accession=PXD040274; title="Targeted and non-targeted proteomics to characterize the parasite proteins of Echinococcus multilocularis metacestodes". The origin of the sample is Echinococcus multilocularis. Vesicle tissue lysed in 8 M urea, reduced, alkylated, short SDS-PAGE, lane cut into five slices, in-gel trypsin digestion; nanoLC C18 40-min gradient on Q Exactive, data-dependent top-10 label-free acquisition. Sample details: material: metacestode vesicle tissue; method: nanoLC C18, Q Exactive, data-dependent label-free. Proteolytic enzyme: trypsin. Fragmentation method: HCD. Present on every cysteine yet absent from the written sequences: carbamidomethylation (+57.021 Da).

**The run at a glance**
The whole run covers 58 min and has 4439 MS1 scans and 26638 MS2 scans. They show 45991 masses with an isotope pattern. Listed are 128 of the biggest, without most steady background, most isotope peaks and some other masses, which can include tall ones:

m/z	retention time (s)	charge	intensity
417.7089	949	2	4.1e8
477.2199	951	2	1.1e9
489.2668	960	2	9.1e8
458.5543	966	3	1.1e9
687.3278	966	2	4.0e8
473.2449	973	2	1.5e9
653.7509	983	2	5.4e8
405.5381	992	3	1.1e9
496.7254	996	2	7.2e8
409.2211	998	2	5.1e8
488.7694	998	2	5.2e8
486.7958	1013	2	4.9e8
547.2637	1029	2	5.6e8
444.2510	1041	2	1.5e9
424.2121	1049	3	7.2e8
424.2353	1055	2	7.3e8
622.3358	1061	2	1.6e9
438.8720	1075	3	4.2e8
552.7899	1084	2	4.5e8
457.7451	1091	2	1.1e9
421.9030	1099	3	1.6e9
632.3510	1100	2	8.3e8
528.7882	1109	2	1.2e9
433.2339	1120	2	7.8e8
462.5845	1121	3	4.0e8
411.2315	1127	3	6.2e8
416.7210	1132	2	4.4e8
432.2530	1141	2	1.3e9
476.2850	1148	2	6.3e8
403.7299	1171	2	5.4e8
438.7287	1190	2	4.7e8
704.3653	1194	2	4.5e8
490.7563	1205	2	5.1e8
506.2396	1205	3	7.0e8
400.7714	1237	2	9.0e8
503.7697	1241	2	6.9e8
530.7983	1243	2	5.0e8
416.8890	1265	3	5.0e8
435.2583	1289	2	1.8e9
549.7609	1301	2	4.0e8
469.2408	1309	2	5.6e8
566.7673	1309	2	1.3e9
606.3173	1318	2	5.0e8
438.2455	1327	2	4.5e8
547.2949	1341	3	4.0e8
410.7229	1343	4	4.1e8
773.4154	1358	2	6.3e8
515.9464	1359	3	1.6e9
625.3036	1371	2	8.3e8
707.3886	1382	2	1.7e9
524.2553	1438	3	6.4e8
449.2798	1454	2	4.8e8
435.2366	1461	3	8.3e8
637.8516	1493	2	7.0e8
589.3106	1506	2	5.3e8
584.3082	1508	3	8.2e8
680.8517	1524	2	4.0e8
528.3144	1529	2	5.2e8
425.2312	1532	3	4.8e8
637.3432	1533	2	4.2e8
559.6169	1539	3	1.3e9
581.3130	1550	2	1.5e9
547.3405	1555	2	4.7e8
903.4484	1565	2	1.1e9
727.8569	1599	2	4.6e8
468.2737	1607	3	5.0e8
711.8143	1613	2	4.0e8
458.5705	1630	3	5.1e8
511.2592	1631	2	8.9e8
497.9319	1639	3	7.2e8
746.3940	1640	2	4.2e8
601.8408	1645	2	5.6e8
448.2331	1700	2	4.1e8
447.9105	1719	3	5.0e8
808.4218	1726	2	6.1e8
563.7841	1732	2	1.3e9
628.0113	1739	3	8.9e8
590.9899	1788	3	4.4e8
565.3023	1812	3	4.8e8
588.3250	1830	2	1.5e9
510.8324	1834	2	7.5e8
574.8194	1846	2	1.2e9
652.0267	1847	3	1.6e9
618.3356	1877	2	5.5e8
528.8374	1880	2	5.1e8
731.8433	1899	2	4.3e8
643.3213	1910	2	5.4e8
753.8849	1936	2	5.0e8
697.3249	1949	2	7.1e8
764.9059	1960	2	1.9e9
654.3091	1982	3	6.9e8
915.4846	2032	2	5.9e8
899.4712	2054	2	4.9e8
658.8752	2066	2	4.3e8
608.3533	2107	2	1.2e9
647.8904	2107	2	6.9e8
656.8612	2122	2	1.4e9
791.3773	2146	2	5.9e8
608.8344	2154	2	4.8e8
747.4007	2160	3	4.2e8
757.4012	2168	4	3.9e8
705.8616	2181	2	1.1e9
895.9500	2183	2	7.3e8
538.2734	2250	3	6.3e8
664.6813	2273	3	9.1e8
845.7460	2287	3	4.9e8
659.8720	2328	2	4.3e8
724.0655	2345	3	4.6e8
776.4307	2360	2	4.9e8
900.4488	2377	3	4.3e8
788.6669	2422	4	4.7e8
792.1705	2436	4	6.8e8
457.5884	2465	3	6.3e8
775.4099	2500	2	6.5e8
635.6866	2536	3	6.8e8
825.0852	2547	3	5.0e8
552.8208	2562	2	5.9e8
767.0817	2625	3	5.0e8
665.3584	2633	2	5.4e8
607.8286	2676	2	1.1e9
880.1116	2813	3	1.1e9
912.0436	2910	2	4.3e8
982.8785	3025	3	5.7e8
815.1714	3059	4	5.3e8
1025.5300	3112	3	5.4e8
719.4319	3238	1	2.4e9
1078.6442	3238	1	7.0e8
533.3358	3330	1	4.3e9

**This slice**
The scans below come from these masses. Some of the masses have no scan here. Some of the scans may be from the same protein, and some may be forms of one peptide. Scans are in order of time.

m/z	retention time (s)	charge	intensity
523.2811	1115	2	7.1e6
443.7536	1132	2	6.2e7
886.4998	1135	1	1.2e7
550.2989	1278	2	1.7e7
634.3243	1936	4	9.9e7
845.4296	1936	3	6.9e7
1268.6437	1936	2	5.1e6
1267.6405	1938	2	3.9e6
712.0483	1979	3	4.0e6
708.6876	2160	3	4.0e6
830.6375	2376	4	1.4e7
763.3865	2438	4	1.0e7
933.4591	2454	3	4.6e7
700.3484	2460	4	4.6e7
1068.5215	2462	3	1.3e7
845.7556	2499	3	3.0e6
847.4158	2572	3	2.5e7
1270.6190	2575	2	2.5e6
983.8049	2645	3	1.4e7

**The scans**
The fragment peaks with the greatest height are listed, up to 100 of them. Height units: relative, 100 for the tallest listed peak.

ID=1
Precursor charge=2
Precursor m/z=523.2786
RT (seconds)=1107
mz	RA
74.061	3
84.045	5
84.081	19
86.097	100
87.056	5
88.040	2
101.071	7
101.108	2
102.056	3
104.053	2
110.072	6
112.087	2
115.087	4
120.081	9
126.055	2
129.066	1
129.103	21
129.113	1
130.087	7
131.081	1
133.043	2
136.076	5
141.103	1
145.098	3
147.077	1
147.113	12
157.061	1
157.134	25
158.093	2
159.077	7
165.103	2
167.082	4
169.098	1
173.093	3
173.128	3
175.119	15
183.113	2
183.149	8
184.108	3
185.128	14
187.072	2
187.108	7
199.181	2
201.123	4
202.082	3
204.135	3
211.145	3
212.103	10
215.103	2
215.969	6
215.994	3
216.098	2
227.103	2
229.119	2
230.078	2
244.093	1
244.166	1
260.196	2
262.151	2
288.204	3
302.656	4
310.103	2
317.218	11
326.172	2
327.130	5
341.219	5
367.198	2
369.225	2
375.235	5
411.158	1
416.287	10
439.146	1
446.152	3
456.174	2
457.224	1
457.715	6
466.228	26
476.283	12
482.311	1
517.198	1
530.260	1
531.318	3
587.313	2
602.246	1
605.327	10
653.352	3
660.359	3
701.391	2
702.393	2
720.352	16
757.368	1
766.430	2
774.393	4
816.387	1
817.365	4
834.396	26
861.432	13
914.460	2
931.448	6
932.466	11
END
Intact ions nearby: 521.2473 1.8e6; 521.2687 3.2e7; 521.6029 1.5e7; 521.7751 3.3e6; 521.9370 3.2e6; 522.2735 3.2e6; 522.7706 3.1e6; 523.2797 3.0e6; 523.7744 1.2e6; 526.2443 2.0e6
Matched peaks: 84.045 [immonium E-H2O]; 84.081 [immonium K-NH3]; 86.097 [immonium L/I]; 87.056 [immonium N]; 88.040 [immonium D]; 101.108 [immonium K]; 102.056 [immonium E]; 129.103 [y1-H2O]; 130.087 [y1-NH3]; 147.113 [y1]; 157.134 [a2]; 185.128 [b2]; 244.166 [a3]; 260.196 [y2]; 317.218 [y3]; 416.287 [y4]; 446.152 [internal SNED]; 531.318 [y5]; 660.359 [y6]; 757.368 [y7-NH3]; 774.393 [y7]; 861.432 [y8]; 914.460 [y9-H2O]; 932.466 [y9]
Peptide: IASNEDVGLK
Assignment confidence: 99%
Runners-up: none

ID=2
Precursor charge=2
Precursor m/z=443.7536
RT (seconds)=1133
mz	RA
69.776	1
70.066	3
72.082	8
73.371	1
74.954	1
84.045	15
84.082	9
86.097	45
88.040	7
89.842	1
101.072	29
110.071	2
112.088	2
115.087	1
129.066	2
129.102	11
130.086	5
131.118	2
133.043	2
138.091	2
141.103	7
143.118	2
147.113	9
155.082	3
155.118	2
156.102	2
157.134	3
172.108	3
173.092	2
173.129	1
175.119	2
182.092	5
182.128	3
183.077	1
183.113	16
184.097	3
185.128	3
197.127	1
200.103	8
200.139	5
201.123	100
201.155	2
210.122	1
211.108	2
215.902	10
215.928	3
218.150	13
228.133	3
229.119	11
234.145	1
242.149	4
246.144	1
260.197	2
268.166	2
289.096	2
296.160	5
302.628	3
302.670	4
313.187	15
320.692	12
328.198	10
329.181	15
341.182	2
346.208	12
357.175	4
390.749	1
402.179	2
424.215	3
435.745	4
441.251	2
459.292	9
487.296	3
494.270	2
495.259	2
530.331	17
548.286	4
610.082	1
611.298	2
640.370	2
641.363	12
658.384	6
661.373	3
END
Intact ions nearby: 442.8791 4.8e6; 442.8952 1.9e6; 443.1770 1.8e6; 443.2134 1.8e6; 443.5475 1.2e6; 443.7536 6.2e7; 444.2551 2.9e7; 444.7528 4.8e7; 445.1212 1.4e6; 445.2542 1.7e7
Matched peaks: 84.045 [immonium Q-NH3]; 84.082 [immonium K-NH3]; 86.097 [immonium L/I]; 88.040 [a1]; 101.072 [immonium Q]; 129.102 [y1-H2O]; 130.086 [y1-NH3]; 147.113 [y1]; 157.134 [internal AI-CO]; 172.108 [internal QA-CO]; 185.128 [internal AI]; 200.103 [internal QA]; 200.139 [y2-H2O]; 201.123 [a2]; 211.108 [b2-H2O]; 218.150 [y2]; 229.119 [b2]; 242.149 [internal LQ]; 313.187 [internal LQA]; 328.198 [y3-H2O]; 329.181 [a3]; 346.208 [y3]; 357.175 [b3]; 459.292 [y4]; 530.331 [y5]; 641.363 [y6-NH3]; 658.384 [y6]
Peptide: DLQAIQAK
Assignment confidence: 99%
Runners-up: none

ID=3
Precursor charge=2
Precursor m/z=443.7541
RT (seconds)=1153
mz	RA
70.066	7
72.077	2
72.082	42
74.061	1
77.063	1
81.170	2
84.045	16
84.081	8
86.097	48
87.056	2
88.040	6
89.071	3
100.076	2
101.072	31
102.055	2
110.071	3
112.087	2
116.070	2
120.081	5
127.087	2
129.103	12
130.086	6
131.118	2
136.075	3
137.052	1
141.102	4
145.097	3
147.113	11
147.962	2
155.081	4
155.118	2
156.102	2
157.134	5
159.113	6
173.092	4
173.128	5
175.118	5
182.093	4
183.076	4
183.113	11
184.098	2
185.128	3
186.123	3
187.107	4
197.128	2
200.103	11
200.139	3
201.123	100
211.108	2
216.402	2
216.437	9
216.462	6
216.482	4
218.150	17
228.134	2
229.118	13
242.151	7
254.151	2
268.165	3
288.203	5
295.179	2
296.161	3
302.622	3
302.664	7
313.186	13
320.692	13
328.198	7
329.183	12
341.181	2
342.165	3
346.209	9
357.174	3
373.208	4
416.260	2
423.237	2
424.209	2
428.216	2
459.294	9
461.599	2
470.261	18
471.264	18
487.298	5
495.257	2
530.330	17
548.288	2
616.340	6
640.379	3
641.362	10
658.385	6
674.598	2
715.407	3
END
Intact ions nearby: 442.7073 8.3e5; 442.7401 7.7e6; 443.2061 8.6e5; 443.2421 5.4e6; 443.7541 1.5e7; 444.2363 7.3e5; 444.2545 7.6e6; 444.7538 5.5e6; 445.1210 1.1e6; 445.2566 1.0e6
The same precursor as scan 2 and at about the same time. The peaks in common include scan 2's b2, b3, y1, y2, y3, y4, y5 and y6.
Matched peaks: 84.045 [immonium Q-NH3]; 84.081 [immonium K-NH3]; 86.097 [immonium L/I]; 88.040 [a1]; 101.072 [immonium Q]; 129.103 [y1-H2O]; 130.086 [y1-NH3]; 147.113 [y1]; 157.134 [internal AI-CO]; 185.128 [internal AI]; 200.103 [internal QA]; 200.139 [y2-H2O]; 201.123 [a2]; 211.108 [b2-H2O]; 218.150 [y2]; 229.118 [b2]; 242.151 [internal LQ]; 313.186 [internal LQA]; 328.198 [y3-H2O]; 329.183 [a3]; 346.209 [y3]; 357.174 [b3]; 428.216 [b4]; 459.294 [y4]; 530.330 [y5]; 641.362 [y6-NH3]; 658.385 [y6]
Peptide: DLQAIQAK
Assignment confidence: 99%
Runners-up: none

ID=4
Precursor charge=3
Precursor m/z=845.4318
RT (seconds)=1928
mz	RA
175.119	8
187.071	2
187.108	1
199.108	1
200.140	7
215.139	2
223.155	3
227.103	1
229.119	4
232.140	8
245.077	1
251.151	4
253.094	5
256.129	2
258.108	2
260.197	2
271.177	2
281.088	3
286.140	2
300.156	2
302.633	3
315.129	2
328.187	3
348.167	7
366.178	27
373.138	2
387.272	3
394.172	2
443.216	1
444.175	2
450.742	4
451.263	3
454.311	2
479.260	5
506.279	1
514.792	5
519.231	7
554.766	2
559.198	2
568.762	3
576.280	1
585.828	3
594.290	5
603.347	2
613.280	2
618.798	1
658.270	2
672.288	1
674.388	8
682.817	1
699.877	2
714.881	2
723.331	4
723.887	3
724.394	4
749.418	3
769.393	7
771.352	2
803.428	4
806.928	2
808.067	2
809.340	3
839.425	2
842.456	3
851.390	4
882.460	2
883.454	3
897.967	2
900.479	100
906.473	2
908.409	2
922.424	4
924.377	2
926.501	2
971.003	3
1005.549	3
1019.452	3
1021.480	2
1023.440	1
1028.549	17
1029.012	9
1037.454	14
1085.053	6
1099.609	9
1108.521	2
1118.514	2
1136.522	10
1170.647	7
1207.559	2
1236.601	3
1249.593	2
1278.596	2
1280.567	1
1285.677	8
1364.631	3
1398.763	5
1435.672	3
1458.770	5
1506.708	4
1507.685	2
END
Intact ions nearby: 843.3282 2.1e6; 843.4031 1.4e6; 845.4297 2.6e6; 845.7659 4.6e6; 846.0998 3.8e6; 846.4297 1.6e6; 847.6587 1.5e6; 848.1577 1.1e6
Matched peaks: 175.119 [y1]; 187.071 [internal AD]; 199.108 [internal PE-CO]; 200.140 [internal AK]; 223.155 [internal HL-CO]; 227.103 [internal PE]; 229.119 [b2]; 245.077 [internal DE]; 251.151 [internal HL]; 253.094 [internal DH]; 258.108 [internal EQ]; 271.177 [y2-NH3]; 286.140 [internal ADV]; 300.156 [internal LDA]; 315.129 [internal QAD]; 328.187 [internal DVL]; 348.167 [b3-H2O]; 366.178 [b3]; 373.138 [internal DEQ]; 387.272 [y3]; 443.216 [internal DVLD]; 444.175 [internal DEQA]; 450.742 [y8^2]; 479.260 [b4]; 506.279 [y9-NH3^2]; 514.792 [y9^2]; 519.231 [b9^2]; 568.762 [b10^2]; 576.280 [b5-H2O]; 585.828 [y11^2]; 594.290 [b5]; 603.347 [y5]; 613.280 [internal PEASEV]; 674.388 [y6]; 682.817 [b12^2]; 699.877 [y13^2]; 723.331 [b6]; 749.418 [y14^2]; 769.393 [y21^3]; 803.428 [y7]; 806.928 [y15^2]; 839.425 [prec-H2O^3]; 842.456 [y16^2]; 851.390 [b7]; 882.460 [y8-H2O]; 883.454 [y8-NH3]; 897.967 [y17-NH3^2]; 900.479 [y8]; 906.473 [y17^2]; 922.424 [b8]; 971.003 [y18^2]; 1019.452 [b9-H2O]; 1037.454 [b9]; 1085.053 [y20^2]; 1099.609 [y10]; 1108.521 [a10]; 1118.514 [b10-H2O]; 1136.522 [b10]; 1170.647 [y11]; 1285.677 [y12]; 1364.631 [b12]; 1398.763 [y13]; 1435.672 [b13]; 1506.708 [b14]
Peptide: IDHLDEQADVLDAAKPEASEVIR
Assignment confidence: 99%
Runners-up: none

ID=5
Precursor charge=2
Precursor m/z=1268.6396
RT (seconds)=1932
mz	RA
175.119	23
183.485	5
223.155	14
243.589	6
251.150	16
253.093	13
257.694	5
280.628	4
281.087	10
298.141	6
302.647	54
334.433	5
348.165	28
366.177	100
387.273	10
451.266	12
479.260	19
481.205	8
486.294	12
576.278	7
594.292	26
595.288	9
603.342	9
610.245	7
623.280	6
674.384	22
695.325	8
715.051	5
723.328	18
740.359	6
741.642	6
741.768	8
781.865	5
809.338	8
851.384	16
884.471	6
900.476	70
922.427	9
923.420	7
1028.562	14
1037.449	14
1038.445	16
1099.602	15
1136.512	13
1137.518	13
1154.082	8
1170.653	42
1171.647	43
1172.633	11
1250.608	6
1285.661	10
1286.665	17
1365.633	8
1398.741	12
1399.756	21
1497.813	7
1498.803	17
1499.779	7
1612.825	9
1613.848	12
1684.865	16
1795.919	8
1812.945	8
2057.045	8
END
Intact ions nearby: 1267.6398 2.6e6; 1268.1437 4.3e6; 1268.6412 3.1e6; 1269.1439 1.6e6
Matched peaks: 175.119 [y1]; 223.155 [internal HL-CO]; 251.150 [internal HL]; 253.093 [internal DH]; 298.141 [internal PEA]; 348.165 [b3-H2O]; 366.177 [b3]; 387.273 [y3]; 451.266 [a4]; 479.260 [b4]; 481.205 [internal DHLD]; 576.278 [b5-H2O]; 594.292 [b5]; 603.342 [y5]; 674.384 [y6]; 723.328 [b6]; 851.384 [b7]; 900.476 [y8]; 922.427 [b8]; 1028.562 [y9]; 1037.449 [b9]; 1038.445 [b9+i]; 1099.602 [y10]; 1136.512 [b10]; 1137.518 [b10+i]; 1170.653 [y11]; 1171.647 [y11+i]; 1285.661 [y12]; 1286.665 [y12+i]; 1398.741 [y13]; 1399.756 [y13+i]; 1497.813 [y14]; 1612.825 [y15]
Peptide: IDHLDEQADVLDAAKPEASEVIR as its M+2 isotope
Assignment confidence: 98%
Runners-up: none

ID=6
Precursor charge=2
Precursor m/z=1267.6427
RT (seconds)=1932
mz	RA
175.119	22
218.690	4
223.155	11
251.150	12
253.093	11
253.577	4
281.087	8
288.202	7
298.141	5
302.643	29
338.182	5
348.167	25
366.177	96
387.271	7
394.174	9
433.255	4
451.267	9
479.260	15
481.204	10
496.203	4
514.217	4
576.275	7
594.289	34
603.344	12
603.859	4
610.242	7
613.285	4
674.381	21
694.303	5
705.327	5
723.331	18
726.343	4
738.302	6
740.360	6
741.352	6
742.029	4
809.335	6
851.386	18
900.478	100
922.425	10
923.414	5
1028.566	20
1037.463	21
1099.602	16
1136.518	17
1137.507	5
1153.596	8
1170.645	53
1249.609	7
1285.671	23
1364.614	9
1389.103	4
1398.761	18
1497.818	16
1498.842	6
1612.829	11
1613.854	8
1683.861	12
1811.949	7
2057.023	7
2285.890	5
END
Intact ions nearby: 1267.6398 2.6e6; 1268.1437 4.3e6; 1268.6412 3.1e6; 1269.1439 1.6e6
Same neutral mass as scan 4, at another charge and at about the same time. Recurring here: scan 4's y3, y5, y6, y8, y10, y11, y12 and y13.
Matched peaks: 175.119 [y1]; 223.155 [internal HL-CO]; 251.150 [internal HL]; 253.093 [internal DH]; 288.202 [y2]; 298.141 [internal PEA]; 338.182 [a3]; 348.167 [b3-H2O]; 366.177 [b3]; 387.271 [y3]; 451.267 [a4]; 479.260 [b4]; 481.204 [internal DHLD]; 514.217 [internal PEASE]; 576.275 [b5-H2O]; 594.289 [b5]; 603.344 [y5]; 613.285 [internal PEASEV]; 674.381 [y6]; 705.327 [b6-H2O]; 723.331 [b6]; 851.386 [b7]; 900.478 [y8]; 922.425 [b8]; 1028.566 [y9]; 1037.463 [b9]; 1099.602 [y10]; 1136.518 [b10]; 1153.596 [y21^2]; 1170.645 [y11]; 1249.609 [b11]; 1285.671 [y12]; 1364.614 [b12]; 1398.761 [y13]; 1497.818 [y14]; 1612.829 [y15]; 1683.861 [y16]; 1811.949 [y17]
Peptide: IDHLDEQADVLDAAKPEASEVIR
Assignment confidence: 99%
Runners-up: none

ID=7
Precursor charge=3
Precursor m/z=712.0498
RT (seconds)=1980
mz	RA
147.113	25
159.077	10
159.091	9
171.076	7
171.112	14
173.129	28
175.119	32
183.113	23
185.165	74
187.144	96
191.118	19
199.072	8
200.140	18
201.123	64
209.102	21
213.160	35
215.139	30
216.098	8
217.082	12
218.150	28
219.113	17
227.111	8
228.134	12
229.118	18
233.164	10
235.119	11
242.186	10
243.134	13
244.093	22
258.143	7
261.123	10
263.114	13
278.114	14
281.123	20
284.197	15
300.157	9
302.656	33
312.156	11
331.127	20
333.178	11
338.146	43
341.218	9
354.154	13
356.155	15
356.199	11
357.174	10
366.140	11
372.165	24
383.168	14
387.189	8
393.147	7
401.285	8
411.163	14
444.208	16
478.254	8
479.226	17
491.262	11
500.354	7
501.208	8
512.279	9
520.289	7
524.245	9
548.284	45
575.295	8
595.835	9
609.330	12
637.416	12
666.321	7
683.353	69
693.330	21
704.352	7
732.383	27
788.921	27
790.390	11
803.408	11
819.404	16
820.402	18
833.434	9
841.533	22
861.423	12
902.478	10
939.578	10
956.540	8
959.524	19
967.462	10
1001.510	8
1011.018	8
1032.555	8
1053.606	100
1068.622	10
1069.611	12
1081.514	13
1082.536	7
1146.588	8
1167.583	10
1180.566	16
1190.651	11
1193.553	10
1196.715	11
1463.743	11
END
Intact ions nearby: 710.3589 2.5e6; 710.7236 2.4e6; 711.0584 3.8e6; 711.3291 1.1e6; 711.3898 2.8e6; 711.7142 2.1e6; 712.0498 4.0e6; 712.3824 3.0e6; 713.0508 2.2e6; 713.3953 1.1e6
Matched peaks: 173.129 [a2]; 175.119 [y1]; 183.113 [b2-H2O]; 201.123 [b2]; 284.197 [internal LIG]; 312.156 [b3-H2O]; 331.127 [internal SEN]; 341.218 [internal NLI]; 357.174 [internal ENL]; 387.189 [internal IGTD]; 401.285 [y3]; 411.163 [internal GTDH]; 444.208 [b4]; 595.835 [y10^2]; 732.383 [y13^2]; 788.921 [y14^2]; 841.533 [y7]; 902.478 [y16^2]; 956.540 [y8]; 1001.510 [y18-H2O^2]; 1053.606 [y9]; 1190.651 [y10]; 1463.743 [y13]
Peptide: LSENLIGTDHPDAQQIIIR as its M+1 isotope
Assignment confidence: 99%
Runners-up: none

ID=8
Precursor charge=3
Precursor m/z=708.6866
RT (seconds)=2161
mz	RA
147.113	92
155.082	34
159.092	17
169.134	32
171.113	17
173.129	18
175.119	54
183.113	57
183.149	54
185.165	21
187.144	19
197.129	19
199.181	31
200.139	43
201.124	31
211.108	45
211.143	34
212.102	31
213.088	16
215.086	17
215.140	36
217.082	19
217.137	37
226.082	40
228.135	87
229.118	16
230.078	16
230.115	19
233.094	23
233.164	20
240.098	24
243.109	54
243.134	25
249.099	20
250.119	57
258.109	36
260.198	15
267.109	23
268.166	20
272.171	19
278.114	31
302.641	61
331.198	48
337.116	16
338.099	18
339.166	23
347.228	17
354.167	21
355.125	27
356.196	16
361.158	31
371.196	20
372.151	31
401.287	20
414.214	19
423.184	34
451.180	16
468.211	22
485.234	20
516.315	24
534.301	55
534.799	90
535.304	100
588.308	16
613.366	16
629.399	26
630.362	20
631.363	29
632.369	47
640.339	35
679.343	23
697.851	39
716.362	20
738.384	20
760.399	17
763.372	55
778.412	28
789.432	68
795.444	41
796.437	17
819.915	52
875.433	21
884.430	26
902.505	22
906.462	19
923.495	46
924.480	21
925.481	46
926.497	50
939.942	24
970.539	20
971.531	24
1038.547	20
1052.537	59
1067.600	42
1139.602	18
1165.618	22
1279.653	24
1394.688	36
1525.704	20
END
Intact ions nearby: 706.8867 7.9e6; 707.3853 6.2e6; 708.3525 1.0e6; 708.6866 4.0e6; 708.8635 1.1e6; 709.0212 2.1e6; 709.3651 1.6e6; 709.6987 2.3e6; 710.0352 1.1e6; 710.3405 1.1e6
Matched peaks: 147.113 [y1]; 200.139 [a2]; 211.108 [b2-NH3]; 228.135 [b2]; 260.198 [y2]; 339.166 [b3-NH3]; 347.228 [y3]; 356.196 [b3]; 371.196 [internal QEL]; 372.151 [internal NQE]; 468.211 [b4-NH3]; 485.234 [b4]; 632.369 [y5]; 640.339 [y10^2]; 697.851 [y11^2]; 763.372 [y12^2]; 778.412 [y6-NH3]; 795.444 [y6]; 819.915 [y13^2]; 875.433 [y14-H2O^2]; 884.430 [y14^2]; 906.462 [y7-NH3]; 923.495 [y7]; 939.942 [y15-NH3^2]; 1052.537 [y8]; 1165.618 [y9]; 1279.653 [y10]; 1394.688 [y11]; 1525.704 [y12]
Peptide: INQELMDNLEQYRESIK as its M+1 isotope
Assignment confidence: 99%
Runners-up: none

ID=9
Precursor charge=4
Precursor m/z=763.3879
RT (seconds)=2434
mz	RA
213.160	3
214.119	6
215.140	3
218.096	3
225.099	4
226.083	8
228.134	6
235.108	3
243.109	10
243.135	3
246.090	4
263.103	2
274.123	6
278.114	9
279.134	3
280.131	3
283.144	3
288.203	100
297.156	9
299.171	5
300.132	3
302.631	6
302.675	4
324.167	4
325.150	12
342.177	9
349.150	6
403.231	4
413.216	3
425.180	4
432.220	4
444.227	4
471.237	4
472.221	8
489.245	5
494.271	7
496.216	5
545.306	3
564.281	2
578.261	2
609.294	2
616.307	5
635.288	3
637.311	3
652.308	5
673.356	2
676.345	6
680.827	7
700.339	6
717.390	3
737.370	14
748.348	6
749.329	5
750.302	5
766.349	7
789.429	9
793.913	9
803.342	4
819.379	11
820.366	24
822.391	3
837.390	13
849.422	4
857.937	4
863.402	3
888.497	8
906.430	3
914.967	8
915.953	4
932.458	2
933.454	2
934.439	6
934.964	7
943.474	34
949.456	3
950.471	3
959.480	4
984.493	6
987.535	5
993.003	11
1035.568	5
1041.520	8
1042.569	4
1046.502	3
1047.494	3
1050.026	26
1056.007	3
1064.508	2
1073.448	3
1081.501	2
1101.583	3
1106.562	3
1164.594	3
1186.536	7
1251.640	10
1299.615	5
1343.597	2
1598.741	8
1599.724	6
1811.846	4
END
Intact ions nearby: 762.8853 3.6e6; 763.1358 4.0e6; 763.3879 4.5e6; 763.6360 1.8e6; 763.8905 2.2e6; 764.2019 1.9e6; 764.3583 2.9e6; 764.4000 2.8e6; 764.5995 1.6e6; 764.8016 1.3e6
Matched peaks: 214.119 [internal NV]; 215.140 [internal IE-CO]; 225.099 [b2-H2O]; 226.083 [b2-NH3]; 228.134 [internal IN]; 243.109 [b2]; 243.135 [internal IE]; 278.114 [internal YN]; 288.203 [y2]; 299.171 [internal NAI]; 300.132 [internal GNQ]; 324.167 [b3-H2O]; 325.150 [b3-NH3]; 342.177 [b3]; 349.150 [internal YNA]; 403.231 [y3]; 413.216 [internal NAIN]; 425.180 [internal FYN]; 471.237 [b4-H2O]; 472.221 [b4-NH3]; 489.245 [b4]; 494.271 [y8^2]; 496.216 [internal FYNA]; 616.307 [y10^2]; 635.288 [b5-NH3]; 652.308 [b5]; 680.827 [y11^2]; 717.390 [y6]; 737.370 [y12^2]; 748.348 [b6-H2O]; 749.329 [b6-NH3]; 766.349 [b6]; 793.913 [y13^2]; 819.379 [b7-H2O]; 820.366 [b7-NH3]; 837.390 [b7]; 849.422 [y14-NH3^2]; 857.937 [y14^2]; 914.967 [y15^2]; 932.458 [b8-H2O]; 933.454 [b8-NH3]; 934.964 [y16-NH3^2]; 943.474 [y16^2]; 950.471 [b8]; 984.493 [y17-NH3^2]; 987.535 [y8]; 993.003 [y17^2]; 1041.520 [y18-NH3^2]; 1046.502 [b9-H2O]; 1047.494 [b9-NH3]; 1050.026 [y18^2]; 1064.508 [b9]; 1106.562 [y19^2]
Peptide: QNVFYNAINVGNQLIEEDNRGKEDIR as its M+2 isotope
Assignment confidence: 99%
Runners-up: none

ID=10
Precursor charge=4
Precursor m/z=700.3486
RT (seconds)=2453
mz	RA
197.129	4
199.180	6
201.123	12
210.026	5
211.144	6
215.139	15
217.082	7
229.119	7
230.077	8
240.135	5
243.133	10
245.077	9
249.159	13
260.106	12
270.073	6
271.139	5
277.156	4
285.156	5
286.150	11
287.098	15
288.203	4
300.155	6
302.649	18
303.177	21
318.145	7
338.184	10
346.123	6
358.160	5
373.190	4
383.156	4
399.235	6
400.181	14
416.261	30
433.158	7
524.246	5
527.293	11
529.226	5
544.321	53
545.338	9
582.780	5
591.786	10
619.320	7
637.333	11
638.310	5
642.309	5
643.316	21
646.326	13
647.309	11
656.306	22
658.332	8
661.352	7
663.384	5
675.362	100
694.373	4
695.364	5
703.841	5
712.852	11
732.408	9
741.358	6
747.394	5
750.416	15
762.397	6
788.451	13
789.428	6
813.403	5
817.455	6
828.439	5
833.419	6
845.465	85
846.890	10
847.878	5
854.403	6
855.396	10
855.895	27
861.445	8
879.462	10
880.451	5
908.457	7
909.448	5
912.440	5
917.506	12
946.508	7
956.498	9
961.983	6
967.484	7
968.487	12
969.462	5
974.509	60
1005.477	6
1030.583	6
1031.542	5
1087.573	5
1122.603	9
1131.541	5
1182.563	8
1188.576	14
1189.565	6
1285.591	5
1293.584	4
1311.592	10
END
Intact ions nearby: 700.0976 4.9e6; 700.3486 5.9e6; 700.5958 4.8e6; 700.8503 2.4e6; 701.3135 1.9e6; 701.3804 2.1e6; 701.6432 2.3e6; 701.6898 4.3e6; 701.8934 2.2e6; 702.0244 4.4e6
Matched peaks: 201.123 [internal DL-CO]; 215.139 [internal IE-CO]; 217.082 [internal ES]; 229.119 [internal DL]; 230.077 [internal ND]; 240.135 [b2-H2O]; 243.133 [internal IE]; 245.077 [internal DE]; 260.106 [internal MQ]; 285.156 [internal LGN]; 286.150 [y2-NH3]; 287.098 [internal GND]; 300.155 [internal ELG]; 303.177 [y2]; 338.184 [y5^2]; 346.123 [internal TDE]; 358.160 [internal DEL]; 373.190 [internal IMQ]; 399.235 [y3-NH3]; 400.181 [internal LGND]; 416.261 [y3]; 433.158 [internal ESTD]; 524.246 [b4]; 527.293 [y4-NH3]; 544.321 [y4]; 582.780 [b10-H2O^2]; 591.786 [b10^2]; 619.320 [b5-H2O]; 637.333 [b5]; 647.309 [b11-H2O^2]; 656.306 [b11^2]; 658.332 [y5-NH3]; 675.362 [y5]; 703.841 [b12-H2O^2]; 712.852 [b12^2]; 732.408 [b6-H2O]; 741.358 [b13^2]; 750.416 [b6]; 788.451 [y6]; 828.439 [y7-NH3]; 845.465 [y7]; 846.890 [b15-H2O^2]; 855.895 [b15^2]; 861.445 [b7-H2O]; 879.462 [b7]; 912.440 [b16^2]; 956.498 [y8-H2O]; 974.509 [y8]; 1005.477 [b18^2]; 1182.563 [b10]; 1293.584 [b11-H2O]
Peptide: EKEHLIESTDELGNDLEGIMQLQR as its M+1 isotope
Assignment confidence: 99%
Runners-up: none

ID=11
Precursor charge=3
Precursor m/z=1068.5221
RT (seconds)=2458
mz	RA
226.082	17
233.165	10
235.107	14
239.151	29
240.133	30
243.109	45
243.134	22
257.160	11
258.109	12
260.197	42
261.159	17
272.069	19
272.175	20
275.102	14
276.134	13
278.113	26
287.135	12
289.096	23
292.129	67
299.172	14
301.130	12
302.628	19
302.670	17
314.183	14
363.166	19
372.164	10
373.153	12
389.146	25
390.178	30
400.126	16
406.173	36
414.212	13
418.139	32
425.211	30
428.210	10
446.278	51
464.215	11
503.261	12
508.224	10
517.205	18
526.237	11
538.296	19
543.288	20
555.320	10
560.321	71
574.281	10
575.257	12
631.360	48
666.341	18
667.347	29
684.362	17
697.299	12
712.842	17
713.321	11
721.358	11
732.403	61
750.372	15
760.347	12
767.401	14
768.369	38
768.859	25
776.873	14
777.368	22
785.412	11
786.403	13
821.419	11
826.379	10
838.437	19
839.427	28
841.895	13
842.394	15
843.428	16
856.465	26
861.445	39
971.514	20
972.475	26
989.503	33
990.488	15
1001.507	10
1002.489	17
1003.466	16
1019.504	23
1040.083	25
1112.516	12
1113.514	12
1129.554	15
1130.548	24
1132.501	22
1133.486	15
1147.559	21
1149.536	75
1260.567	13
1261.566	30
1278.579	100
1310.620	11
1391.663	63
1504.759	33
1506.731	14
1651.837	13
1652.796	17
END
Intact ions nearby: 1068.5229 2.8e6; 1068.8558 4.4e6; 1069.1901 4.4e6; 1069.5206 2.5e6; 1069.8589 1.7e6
Matched peaks: 233.165 [internal FL-CO]; 235.107 [internal AY]; 239.151 [b2-H2O]; 240.133 [b2-NH3]; 243.109 [internal NQ]; 243.134 [internal LE]; 257.160 [b2]; 258.109 [internal QE]; 260.197 [y2]; 261.159 [internal FL]; 276.134 [internal QF]; 278.113 [internal YN]; 287.135 [internal TAN]; 289.096 [internal CQ]; 292.129 [internal YQ]; 299.172 [internal GQL]; 301.130 [internal NW]; 314.183 [b3]; 363.166 [internal AYQ]; 372.164 [internal ANW]; 390.178 [internal NQF]; 400.126 [internal ECQ-H2O]; 406.173 [internal QYN]; 414.212 [internal NWI]; 418.139 [internal ECQ]; 425.211 [b4-NH3]; 446.278 [y3]; 464.215 [internal TAYQ]; 503.261 [internal NQFL]; 538.296 [b5-NH3]; 543.288 [y4-NH3]; 555.320 [b5]; 560.321 [y4]; 574.281 [b10^2]; 631.360 [y5]; 667.347 [b6-NH3]; 684.362 [b6]; 712.842 [b12^2]; 732.403 [y6]; 767.401 [b7-H2O]; 768.369 [b13-NH3^2]; 776.873 [b13^2]; 777.368 [b13^2+i]; 785.412 [b7]; 838.437 [b8-H2O]; 839.427 [b8-NH3]; 841.895 [b14-NH3^2]; 842.394 [b14-NH3^2+i]; 843.428 [y7-H2O]; 856.465 [b8]; 861.445 [y7]; 972.475 [y8-NH3]; 989.503 [y8]; 1001.507 [b9-H2O]; 1002.489 [b9-NH3]; 1019.504 [b9]; 1129.554 [b10-H2O]; 1130.548 [b10-NH3]; 1132.501 [y9-NH3]; 1147.559 [b10]; 1149.536 [y9]; 1260.567 [y10-H2O]; 1261.566 [y10-NH3]; 1278.579 [y10]; 1310.620 [b11]; 1391.663 [y11]; 1504.759 [y12]; 1651.837 [y13]
Peptide: QKGQLETAYQYNQFLIECQETANWIK
Assignment confidence: 99%
Runners-up: none

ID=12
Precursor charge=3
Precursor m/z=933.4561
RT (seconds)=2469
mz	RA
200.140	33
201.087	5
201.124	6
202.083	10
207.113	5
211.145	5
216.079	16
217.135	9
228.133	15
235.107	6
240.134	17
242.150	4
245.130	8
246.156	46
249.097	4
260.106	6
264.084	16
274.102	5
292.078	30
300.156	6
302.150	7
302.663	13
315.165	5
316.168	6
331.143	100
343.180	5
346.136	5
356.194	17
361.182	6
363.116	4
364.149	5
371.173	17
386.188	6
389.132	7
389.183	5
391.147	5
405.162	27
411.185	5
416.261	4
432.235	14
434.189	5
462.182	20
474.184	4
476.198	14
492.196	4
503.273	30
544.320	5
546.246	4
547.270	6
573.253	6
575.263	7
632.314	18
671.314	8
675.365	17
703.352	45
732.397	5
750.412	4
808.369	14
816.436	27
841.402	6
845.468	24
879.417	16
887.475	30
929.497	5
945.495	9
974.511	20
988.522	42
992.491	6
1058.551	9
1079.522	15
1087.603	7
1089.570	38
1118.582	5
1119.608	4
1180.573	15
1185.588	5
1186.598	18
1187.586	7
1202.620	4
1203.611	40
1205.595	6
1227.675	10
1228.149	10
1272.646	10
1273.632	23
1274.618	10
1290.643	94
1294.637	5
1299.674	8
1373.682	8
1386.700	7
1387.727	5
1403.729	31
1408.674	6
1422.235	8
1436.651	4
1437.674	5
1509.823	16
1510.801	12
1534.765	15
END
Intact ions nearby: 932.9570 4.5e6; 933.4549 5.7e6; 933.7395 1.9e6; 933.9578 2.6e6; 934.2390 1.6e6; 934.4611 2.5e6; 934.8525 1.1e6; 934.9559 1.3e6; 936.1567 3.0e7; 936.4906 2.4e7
Matched peaks: 240.134 [b2-H2O]; 416.261 [y3]; 544.320 [y4]; 675.365 [y5]; 732.397 [b6-H2O]; 750.412 [b6]; 845.468 [y7]; 974.511 [y8]; 1087.603 [y9]; 1185.588 [y10-NH3]; 1202.620 [y10]
Peptide: EKEHLIESTDELGN(+0.98)DLEGIMQLQR
Assignment confidence: 50%
Runners-up: EKEHLIESTDELGNDLEGIMQLQR as its M+1 isotope (confidence 35%)

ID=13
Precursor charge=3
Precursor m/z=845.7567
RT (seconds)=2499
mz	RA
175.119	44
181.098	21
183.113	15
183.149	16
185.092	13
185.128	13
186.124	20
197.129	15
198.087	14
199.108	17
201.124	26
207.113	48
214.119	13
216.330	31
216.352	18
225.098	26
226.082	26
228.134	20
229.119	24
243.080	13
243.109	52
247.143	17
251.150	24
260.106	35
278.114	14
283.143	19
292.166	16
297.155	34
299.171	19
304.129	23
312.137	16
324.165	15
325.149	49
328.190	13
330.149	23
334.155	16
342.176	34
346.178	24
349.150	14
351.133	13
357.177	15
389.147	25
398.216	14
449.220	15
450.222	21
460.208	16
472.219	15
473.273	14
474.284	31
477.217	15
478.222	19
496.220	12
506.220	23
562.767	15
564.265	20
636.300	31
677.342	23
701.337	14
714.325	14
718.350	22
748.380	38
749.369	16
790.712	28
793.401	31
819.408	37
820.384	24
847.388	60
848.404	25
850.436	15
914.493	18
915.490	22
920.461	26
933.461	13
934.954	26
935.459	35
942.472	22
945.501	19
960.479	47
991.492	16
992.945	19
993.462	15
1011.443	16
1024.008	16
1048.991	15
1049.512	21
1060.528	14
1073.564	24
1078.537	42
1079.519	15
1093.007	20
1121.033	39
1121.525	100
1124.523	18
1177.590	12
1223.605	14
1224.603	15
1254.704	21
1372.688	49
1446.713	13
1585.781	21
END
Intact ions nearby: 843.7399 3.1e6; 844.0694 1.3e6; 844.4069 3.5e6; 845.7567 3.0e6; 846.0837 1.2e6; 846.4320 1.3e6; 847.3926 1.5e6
Matched peaks: 186.124 [y2-H2O]; 225.098 [b2-H2O]; 226.082 [b2-NH3]; 243.109 [b2]; 299.171 [internal NAI]; 324.165 [b3-H2O]; 325.149 [b3-NH3]; 342.176 [b3]; 349.150 [internal YNA]; 472.219 [b4-NH3]; 474.284 [y4]; 496.220 [internal FYNA]; 718.350 [y6]; 793.401 [y14^2]; 847.388 [y7]; 933.461 [b8-NH3]; 942.472 [y17^2]; 960.479 [y8]; 1024.008 [y18^2]; 1073.564 [y9]; 1372.688 [y12]; 1585.781 [y14]
Peptide: QNVFYNAINVGNQLIEEDNRGK
Assignment confidence: 99%
Runners-up: none

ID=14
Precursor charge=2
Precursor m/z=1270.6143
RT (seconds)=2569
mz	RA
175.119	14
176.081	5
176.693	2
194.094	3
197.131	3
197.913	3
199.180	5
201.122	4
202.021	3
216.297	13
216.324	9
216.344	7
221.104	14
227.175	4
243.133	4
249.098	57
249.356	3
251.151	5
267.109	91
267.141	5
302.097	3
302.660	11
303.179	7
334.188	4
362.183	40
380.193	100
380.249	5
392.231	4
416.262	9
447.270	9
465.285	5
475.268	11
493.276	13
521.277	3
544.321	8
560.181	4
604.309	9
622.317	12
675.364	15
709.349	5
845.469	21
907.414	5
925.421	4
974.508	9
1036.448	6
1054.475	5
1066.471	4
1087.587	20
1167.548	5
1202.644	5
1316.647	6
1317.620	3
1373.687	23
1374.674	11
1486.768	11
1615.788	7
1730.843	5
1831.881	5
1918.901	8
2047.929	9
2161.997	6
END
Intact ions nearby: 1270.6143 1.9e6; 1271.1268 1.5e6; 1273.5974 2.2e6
Matched peaks: 175.119 [y1]; 199.180 [internal LI-CO]; 227.175 [internal LI]; 243.133 [internal IE]; 249.098 [b2-H2O]; 251.151 [internal HL]; 267.109 [b2]; 303.179 [y2]; 362.183 [b3-H2O]; 380.193 [b3]; 416.262 [y3]; 465.285 [a4]; 475.268 [b4-H2O]; 493.276 [b4]; 544.321 [y4]; 604.309 [b5-H2O]; 622.317 [b5]; 675.364 [y5]; 709.349 [b6]; 845.469 [y7]; 907.414 [b8-H2O]; 925.421 [b8]; 974.508 [y8]; 1036.448 [b9-H2O]; 1054.475 [b9]; 1087.587 [y9]; 1167.548 [b10]; 1202.644 [y10]; 1316.647 [y11]; 1373.687 [y12]; 1486.768 [y13]; 1615.788 [y14]; 1730.843 [y15]; 1831.881 [y16]; 1918.901 [y17]; 2047.929 [y18]
Peptide: EHLIESTDELGNDLEGIMQLQR
Assignment confidence: 99%
Runners-up: none

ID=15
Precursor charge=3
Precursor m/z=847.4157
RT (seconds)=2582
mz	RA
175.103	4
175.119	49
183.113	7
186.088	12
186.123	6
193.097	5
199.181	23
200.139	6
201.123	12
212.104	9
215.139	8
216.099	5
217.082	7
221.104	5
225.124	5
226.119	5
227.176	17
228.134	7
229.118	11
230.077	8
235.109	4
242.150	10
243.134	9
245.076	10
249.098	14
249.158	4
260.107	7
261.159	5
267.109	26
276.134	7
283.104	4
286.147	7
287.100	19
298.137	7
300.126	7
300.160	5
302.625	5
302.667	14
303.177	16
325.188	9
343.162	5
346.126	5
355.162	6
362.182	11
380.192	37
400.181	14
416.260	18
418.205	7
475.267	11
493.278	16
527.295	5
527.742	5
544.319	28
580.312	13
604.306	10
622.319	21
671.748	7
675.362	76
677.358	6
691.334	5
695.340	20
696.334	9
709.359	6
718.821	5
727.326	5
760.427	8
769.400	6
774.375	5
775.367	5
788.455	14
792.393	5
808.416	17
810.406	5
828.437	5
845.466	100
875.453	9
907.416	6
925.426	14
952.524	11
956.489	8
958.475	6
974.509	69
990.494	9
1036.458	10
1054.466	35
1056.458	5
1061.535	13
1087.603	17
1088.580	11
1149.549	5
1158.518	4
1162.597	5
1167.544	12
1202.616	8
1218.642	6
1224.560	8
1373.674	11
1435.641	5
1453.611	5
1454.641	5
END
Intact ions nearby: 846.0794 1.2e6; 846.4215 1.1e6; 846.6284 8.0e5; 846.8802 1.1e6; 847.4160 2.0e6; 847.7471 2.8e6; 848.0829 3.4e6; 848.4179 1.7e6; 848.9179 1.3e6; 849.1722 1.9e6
Same neutral mass as scan 14, in a different charge state and at about the same time. The peaks in common include scan 14's y2, y3, y4, y5, y7, y8, y9 and y12.
Matched peaks: 175.119 [y1]; 201.123 [internal DL-CO]; 215.139 [internal IE-CO]; 217.082 [internal ES]; 225.124 [internal IE-H2O]; 229.118 [internal DL]; 230.077 [internal ND]; 242.150 [internal QL]; 243.134 [internal IE]; 245.076 [internal DE]; 249.098 [b2-H2O]; 260.107 [internal MQ]; 267.109 [b2]; 286.147 [y2-NH3]; 287.100 [internal GND]; 303.177 [y2]; 343.162 [internal NDL]; 346.126 [internal TDE]; 362.182 [b3-H2O]; 380.192 [b3]; 400.181 [internal LGND]; 416.260 [y3]; 475.267 [b4-H2O]; 493.278 [b4]; 527.295 [y4-NH3]; 527.742 [b9^2]; 544.319 [y4]; 604.306 [b5-H2O]; 622.319 [b5]; 675.362 [y5]; 691.334 [b6-H2O]; 709.359 [b6]; 718.821 [b13-NH3^2]; 727.326 [b13^2]; 788.455 [y6]; 792.393 [b7-H2O]; 808.416 [y14^2]; 810.406 [b7]; 828.437 [y7-NH3]; 845.466 [y7]; 907.416 [b8-H2O]; 925.426 [b8]; 956.489 [y8-H2O]; 974.509 [y8]; 1036.458 [b9-H2O]; 1054.466 [b9]; 1087.603 [y9]; 1149.549 [b10-H2O]; 1167.544 [b10]; 1202.616 [y10]; 1224.560 [b11]; 1373.674 [y12]; 1435.641 [b13-H2O]
Peptide: EHLIESTDELGNDLEGIMQLQR
Assignment confidence: 99%
Runners-up: none
Probable second peptide in the scan: LLLGGYDDFNCNVWDTLKQDR, charge 3, m/z 848.07; its peaks: 227.176 [b2]; 418.205 [y3]; 760.427 [y6]; 875.453 [y7]; 1061.535 [y8]

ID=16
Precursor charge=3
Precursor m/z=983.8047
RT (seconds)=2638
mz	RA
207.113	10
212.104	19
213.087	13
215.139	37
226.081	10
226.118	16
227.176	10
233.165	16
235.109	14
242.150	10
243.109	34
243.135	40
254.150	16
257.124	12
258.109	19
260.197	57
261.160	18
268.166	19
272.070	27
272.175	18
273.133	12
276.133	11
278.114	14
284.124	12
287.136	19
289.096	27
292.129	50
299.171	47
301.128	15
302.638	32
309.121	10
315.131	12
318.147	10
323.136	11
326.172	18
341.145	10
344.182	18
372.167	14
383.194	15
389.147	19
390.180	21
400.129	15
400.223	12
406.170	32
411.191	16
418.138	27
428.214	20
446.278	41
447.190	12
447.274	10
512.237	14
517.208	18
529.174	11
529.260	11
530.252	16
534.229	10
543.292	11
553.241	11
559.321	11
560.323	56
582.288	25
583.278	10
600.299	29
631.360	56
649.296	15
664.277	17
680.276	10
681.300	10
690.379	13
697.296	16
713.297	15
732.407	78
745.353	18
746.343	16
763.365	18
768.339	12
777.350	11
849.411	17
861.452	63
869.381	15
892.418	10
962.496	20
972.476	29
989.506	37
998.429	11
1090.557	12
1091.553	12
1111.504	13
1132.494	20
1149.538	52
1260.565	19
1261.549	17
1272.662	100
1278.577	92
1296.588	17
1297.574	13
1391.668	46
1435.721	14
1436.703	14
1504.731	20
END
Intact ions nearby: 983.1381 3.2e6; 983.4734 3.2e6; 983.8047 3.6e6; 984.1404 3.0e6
Matched peaks: 207.113 [internal AY-CO]; 215.139 [internal LE-CO]; 227.176 [internal LI]; 233.165 [internal FL-CO]; 235.109 [internal AY]; 242.150 [internal QL]; 243.109 [internal NQ]; 243.135 [internal LE]; 258.109 [internal QE]; 260.197 [y2]; 261.160 [internal FL]; 273.133 [internal NW-CO]; 276.133 [internal QF]; 278.114 [internal YN]; 287.136 [internal TAN]; 289.096 [internal CQ]; 292.129 [internal YQ]; 299.171 [b3]; 301.128 [internal NW]; 326.172 [internal LET-H2O]; 344.182 [internal LET]; 372.167 [internal ANW]; 390.180 [internal NQF]; 400.129 [internal ECQ-H2O]; 400.223 [a4]; 406.170 [internal QYN]; 411.191 [b4-NH3]; 418.138 [internal ECQ]; 428.214 [b4]; 446.278 [y3]; 512.237 [b5-NH3]; 529.260 [b5]; 534.229 [internal QYNQ]; 543.292 [y4-NH3]; 553.241 [internal YNQF]; 560.323 [y4]; 582.288 [b6-H2O]; 583.278 [b6-NH3]; 600.299 [b6]; 631.360 [y5]; 732.407 [y6]; 745.353 [b7-H2O]; 746.343 [b7-NH3]; 763.365 [b7]; 861.452 [y7]; 972.476 [y8-NH3]; 989.506 [y8]; 1132.494 [y9-NH3]; 1149.538 [y9]; 1260.565 [y10-H2O]; 1261.549 [y10-NH3]; 1278.577 [y10]; 1296.588 [b11]; 1391.668 [y11]; 1436.703 [y23-H2O^2]; 1504.731 [y12]
Peptide: GQLETAYQYNQFLIECQETANWIK as its M+2 isotope
Assignment confidence: 90%
Runners-up: none

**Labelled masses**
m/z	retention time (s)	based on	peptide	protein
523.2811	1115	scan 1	IASNEDVGLK	Spectrin beta chain (A0A068YF82)
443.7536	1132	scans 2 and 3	DLQAIQAK	Spectrin beta chain (A0A068YF82)
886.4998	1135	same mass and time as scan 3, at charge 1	DLQAIQAK	Spectrin beta chain (A0A068YF82)
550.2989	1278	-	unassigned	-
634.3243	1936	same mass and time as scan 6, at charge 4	IDHLDEQADVLDAAKPEASEVIR	Spectrin beta chain (A0A068YF82)
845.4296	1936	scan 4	IDHLDEQADVLDAAKPEASEVIR	Spectrin beta chain (A0A068YF82)
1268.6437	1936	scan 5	IDHLDEQADVLDAAKPEASEVIR as its M+2 isotope	Spectrin beta chain (A0A068YF82)
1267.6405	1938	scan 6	IDHLDEQADVLDAAKPEASEVIR	Spectrin beta chain (A0A068YF82)
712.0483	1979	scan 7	LSENLIGTDHPDAQQIIIR as its M+1 isotope	Spectrin beta chain (A0A068YF82)
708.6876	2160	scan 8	INQELMDNLEQYRESIK as its M+1 isotope	Spectrin beta chain (A0A068YF82)
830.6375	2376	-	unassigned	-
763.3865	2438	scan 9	QNVFYNAINVGNQLIEEDNRGKEDIR as its M+2 isotope	Spectrin beta chain (A0A068YF82)
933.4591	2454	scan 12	EKEHLIESTDELGN(+0.98)DLEGIMQLQR (uncertain)	Spectrin beta chain (A0A068YF82)
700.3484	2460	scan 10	EKEHLIESTDELGNDLEGIMQLQR as its M+1 isotope	Spectrin beta chain (A0A068YF82)
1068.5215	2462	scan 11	QKGQLETAYQYNQFLIECQETANWIK	Spectrin beta chain (A0A068YF82)
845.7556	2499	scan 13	QNVFYNAINVGNQLIEEDNRGK	Spectrin beta chain (A0A068YF82)
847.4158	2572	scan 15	EHLIESTDELGNDLEGIMQLQR	Spectrin beta chain (A0A068YF82)
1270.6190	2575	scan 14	EHLIESTDELGNDLEGIMQLQR	Spectrin beta chain (A0A068YF82)
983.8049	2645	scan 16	GQLETAYQYNQFLIECQETANWIK as its M+2 isotope	Spectrin beta chain (A0A068YF82)

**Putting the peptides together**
- Scans 1, 2, 3, 4, 5, 6, 7, 8, 9, 10, 11, 12, 13, 14, 15 and 16: 11 peptides of Spectrin beta chain (EmuJ_000849000, A0A068YF82). These scans cover residues 682-707, 757-766, 776-792, 903-921, 939-988 and 996-1026 of its 2332 residues.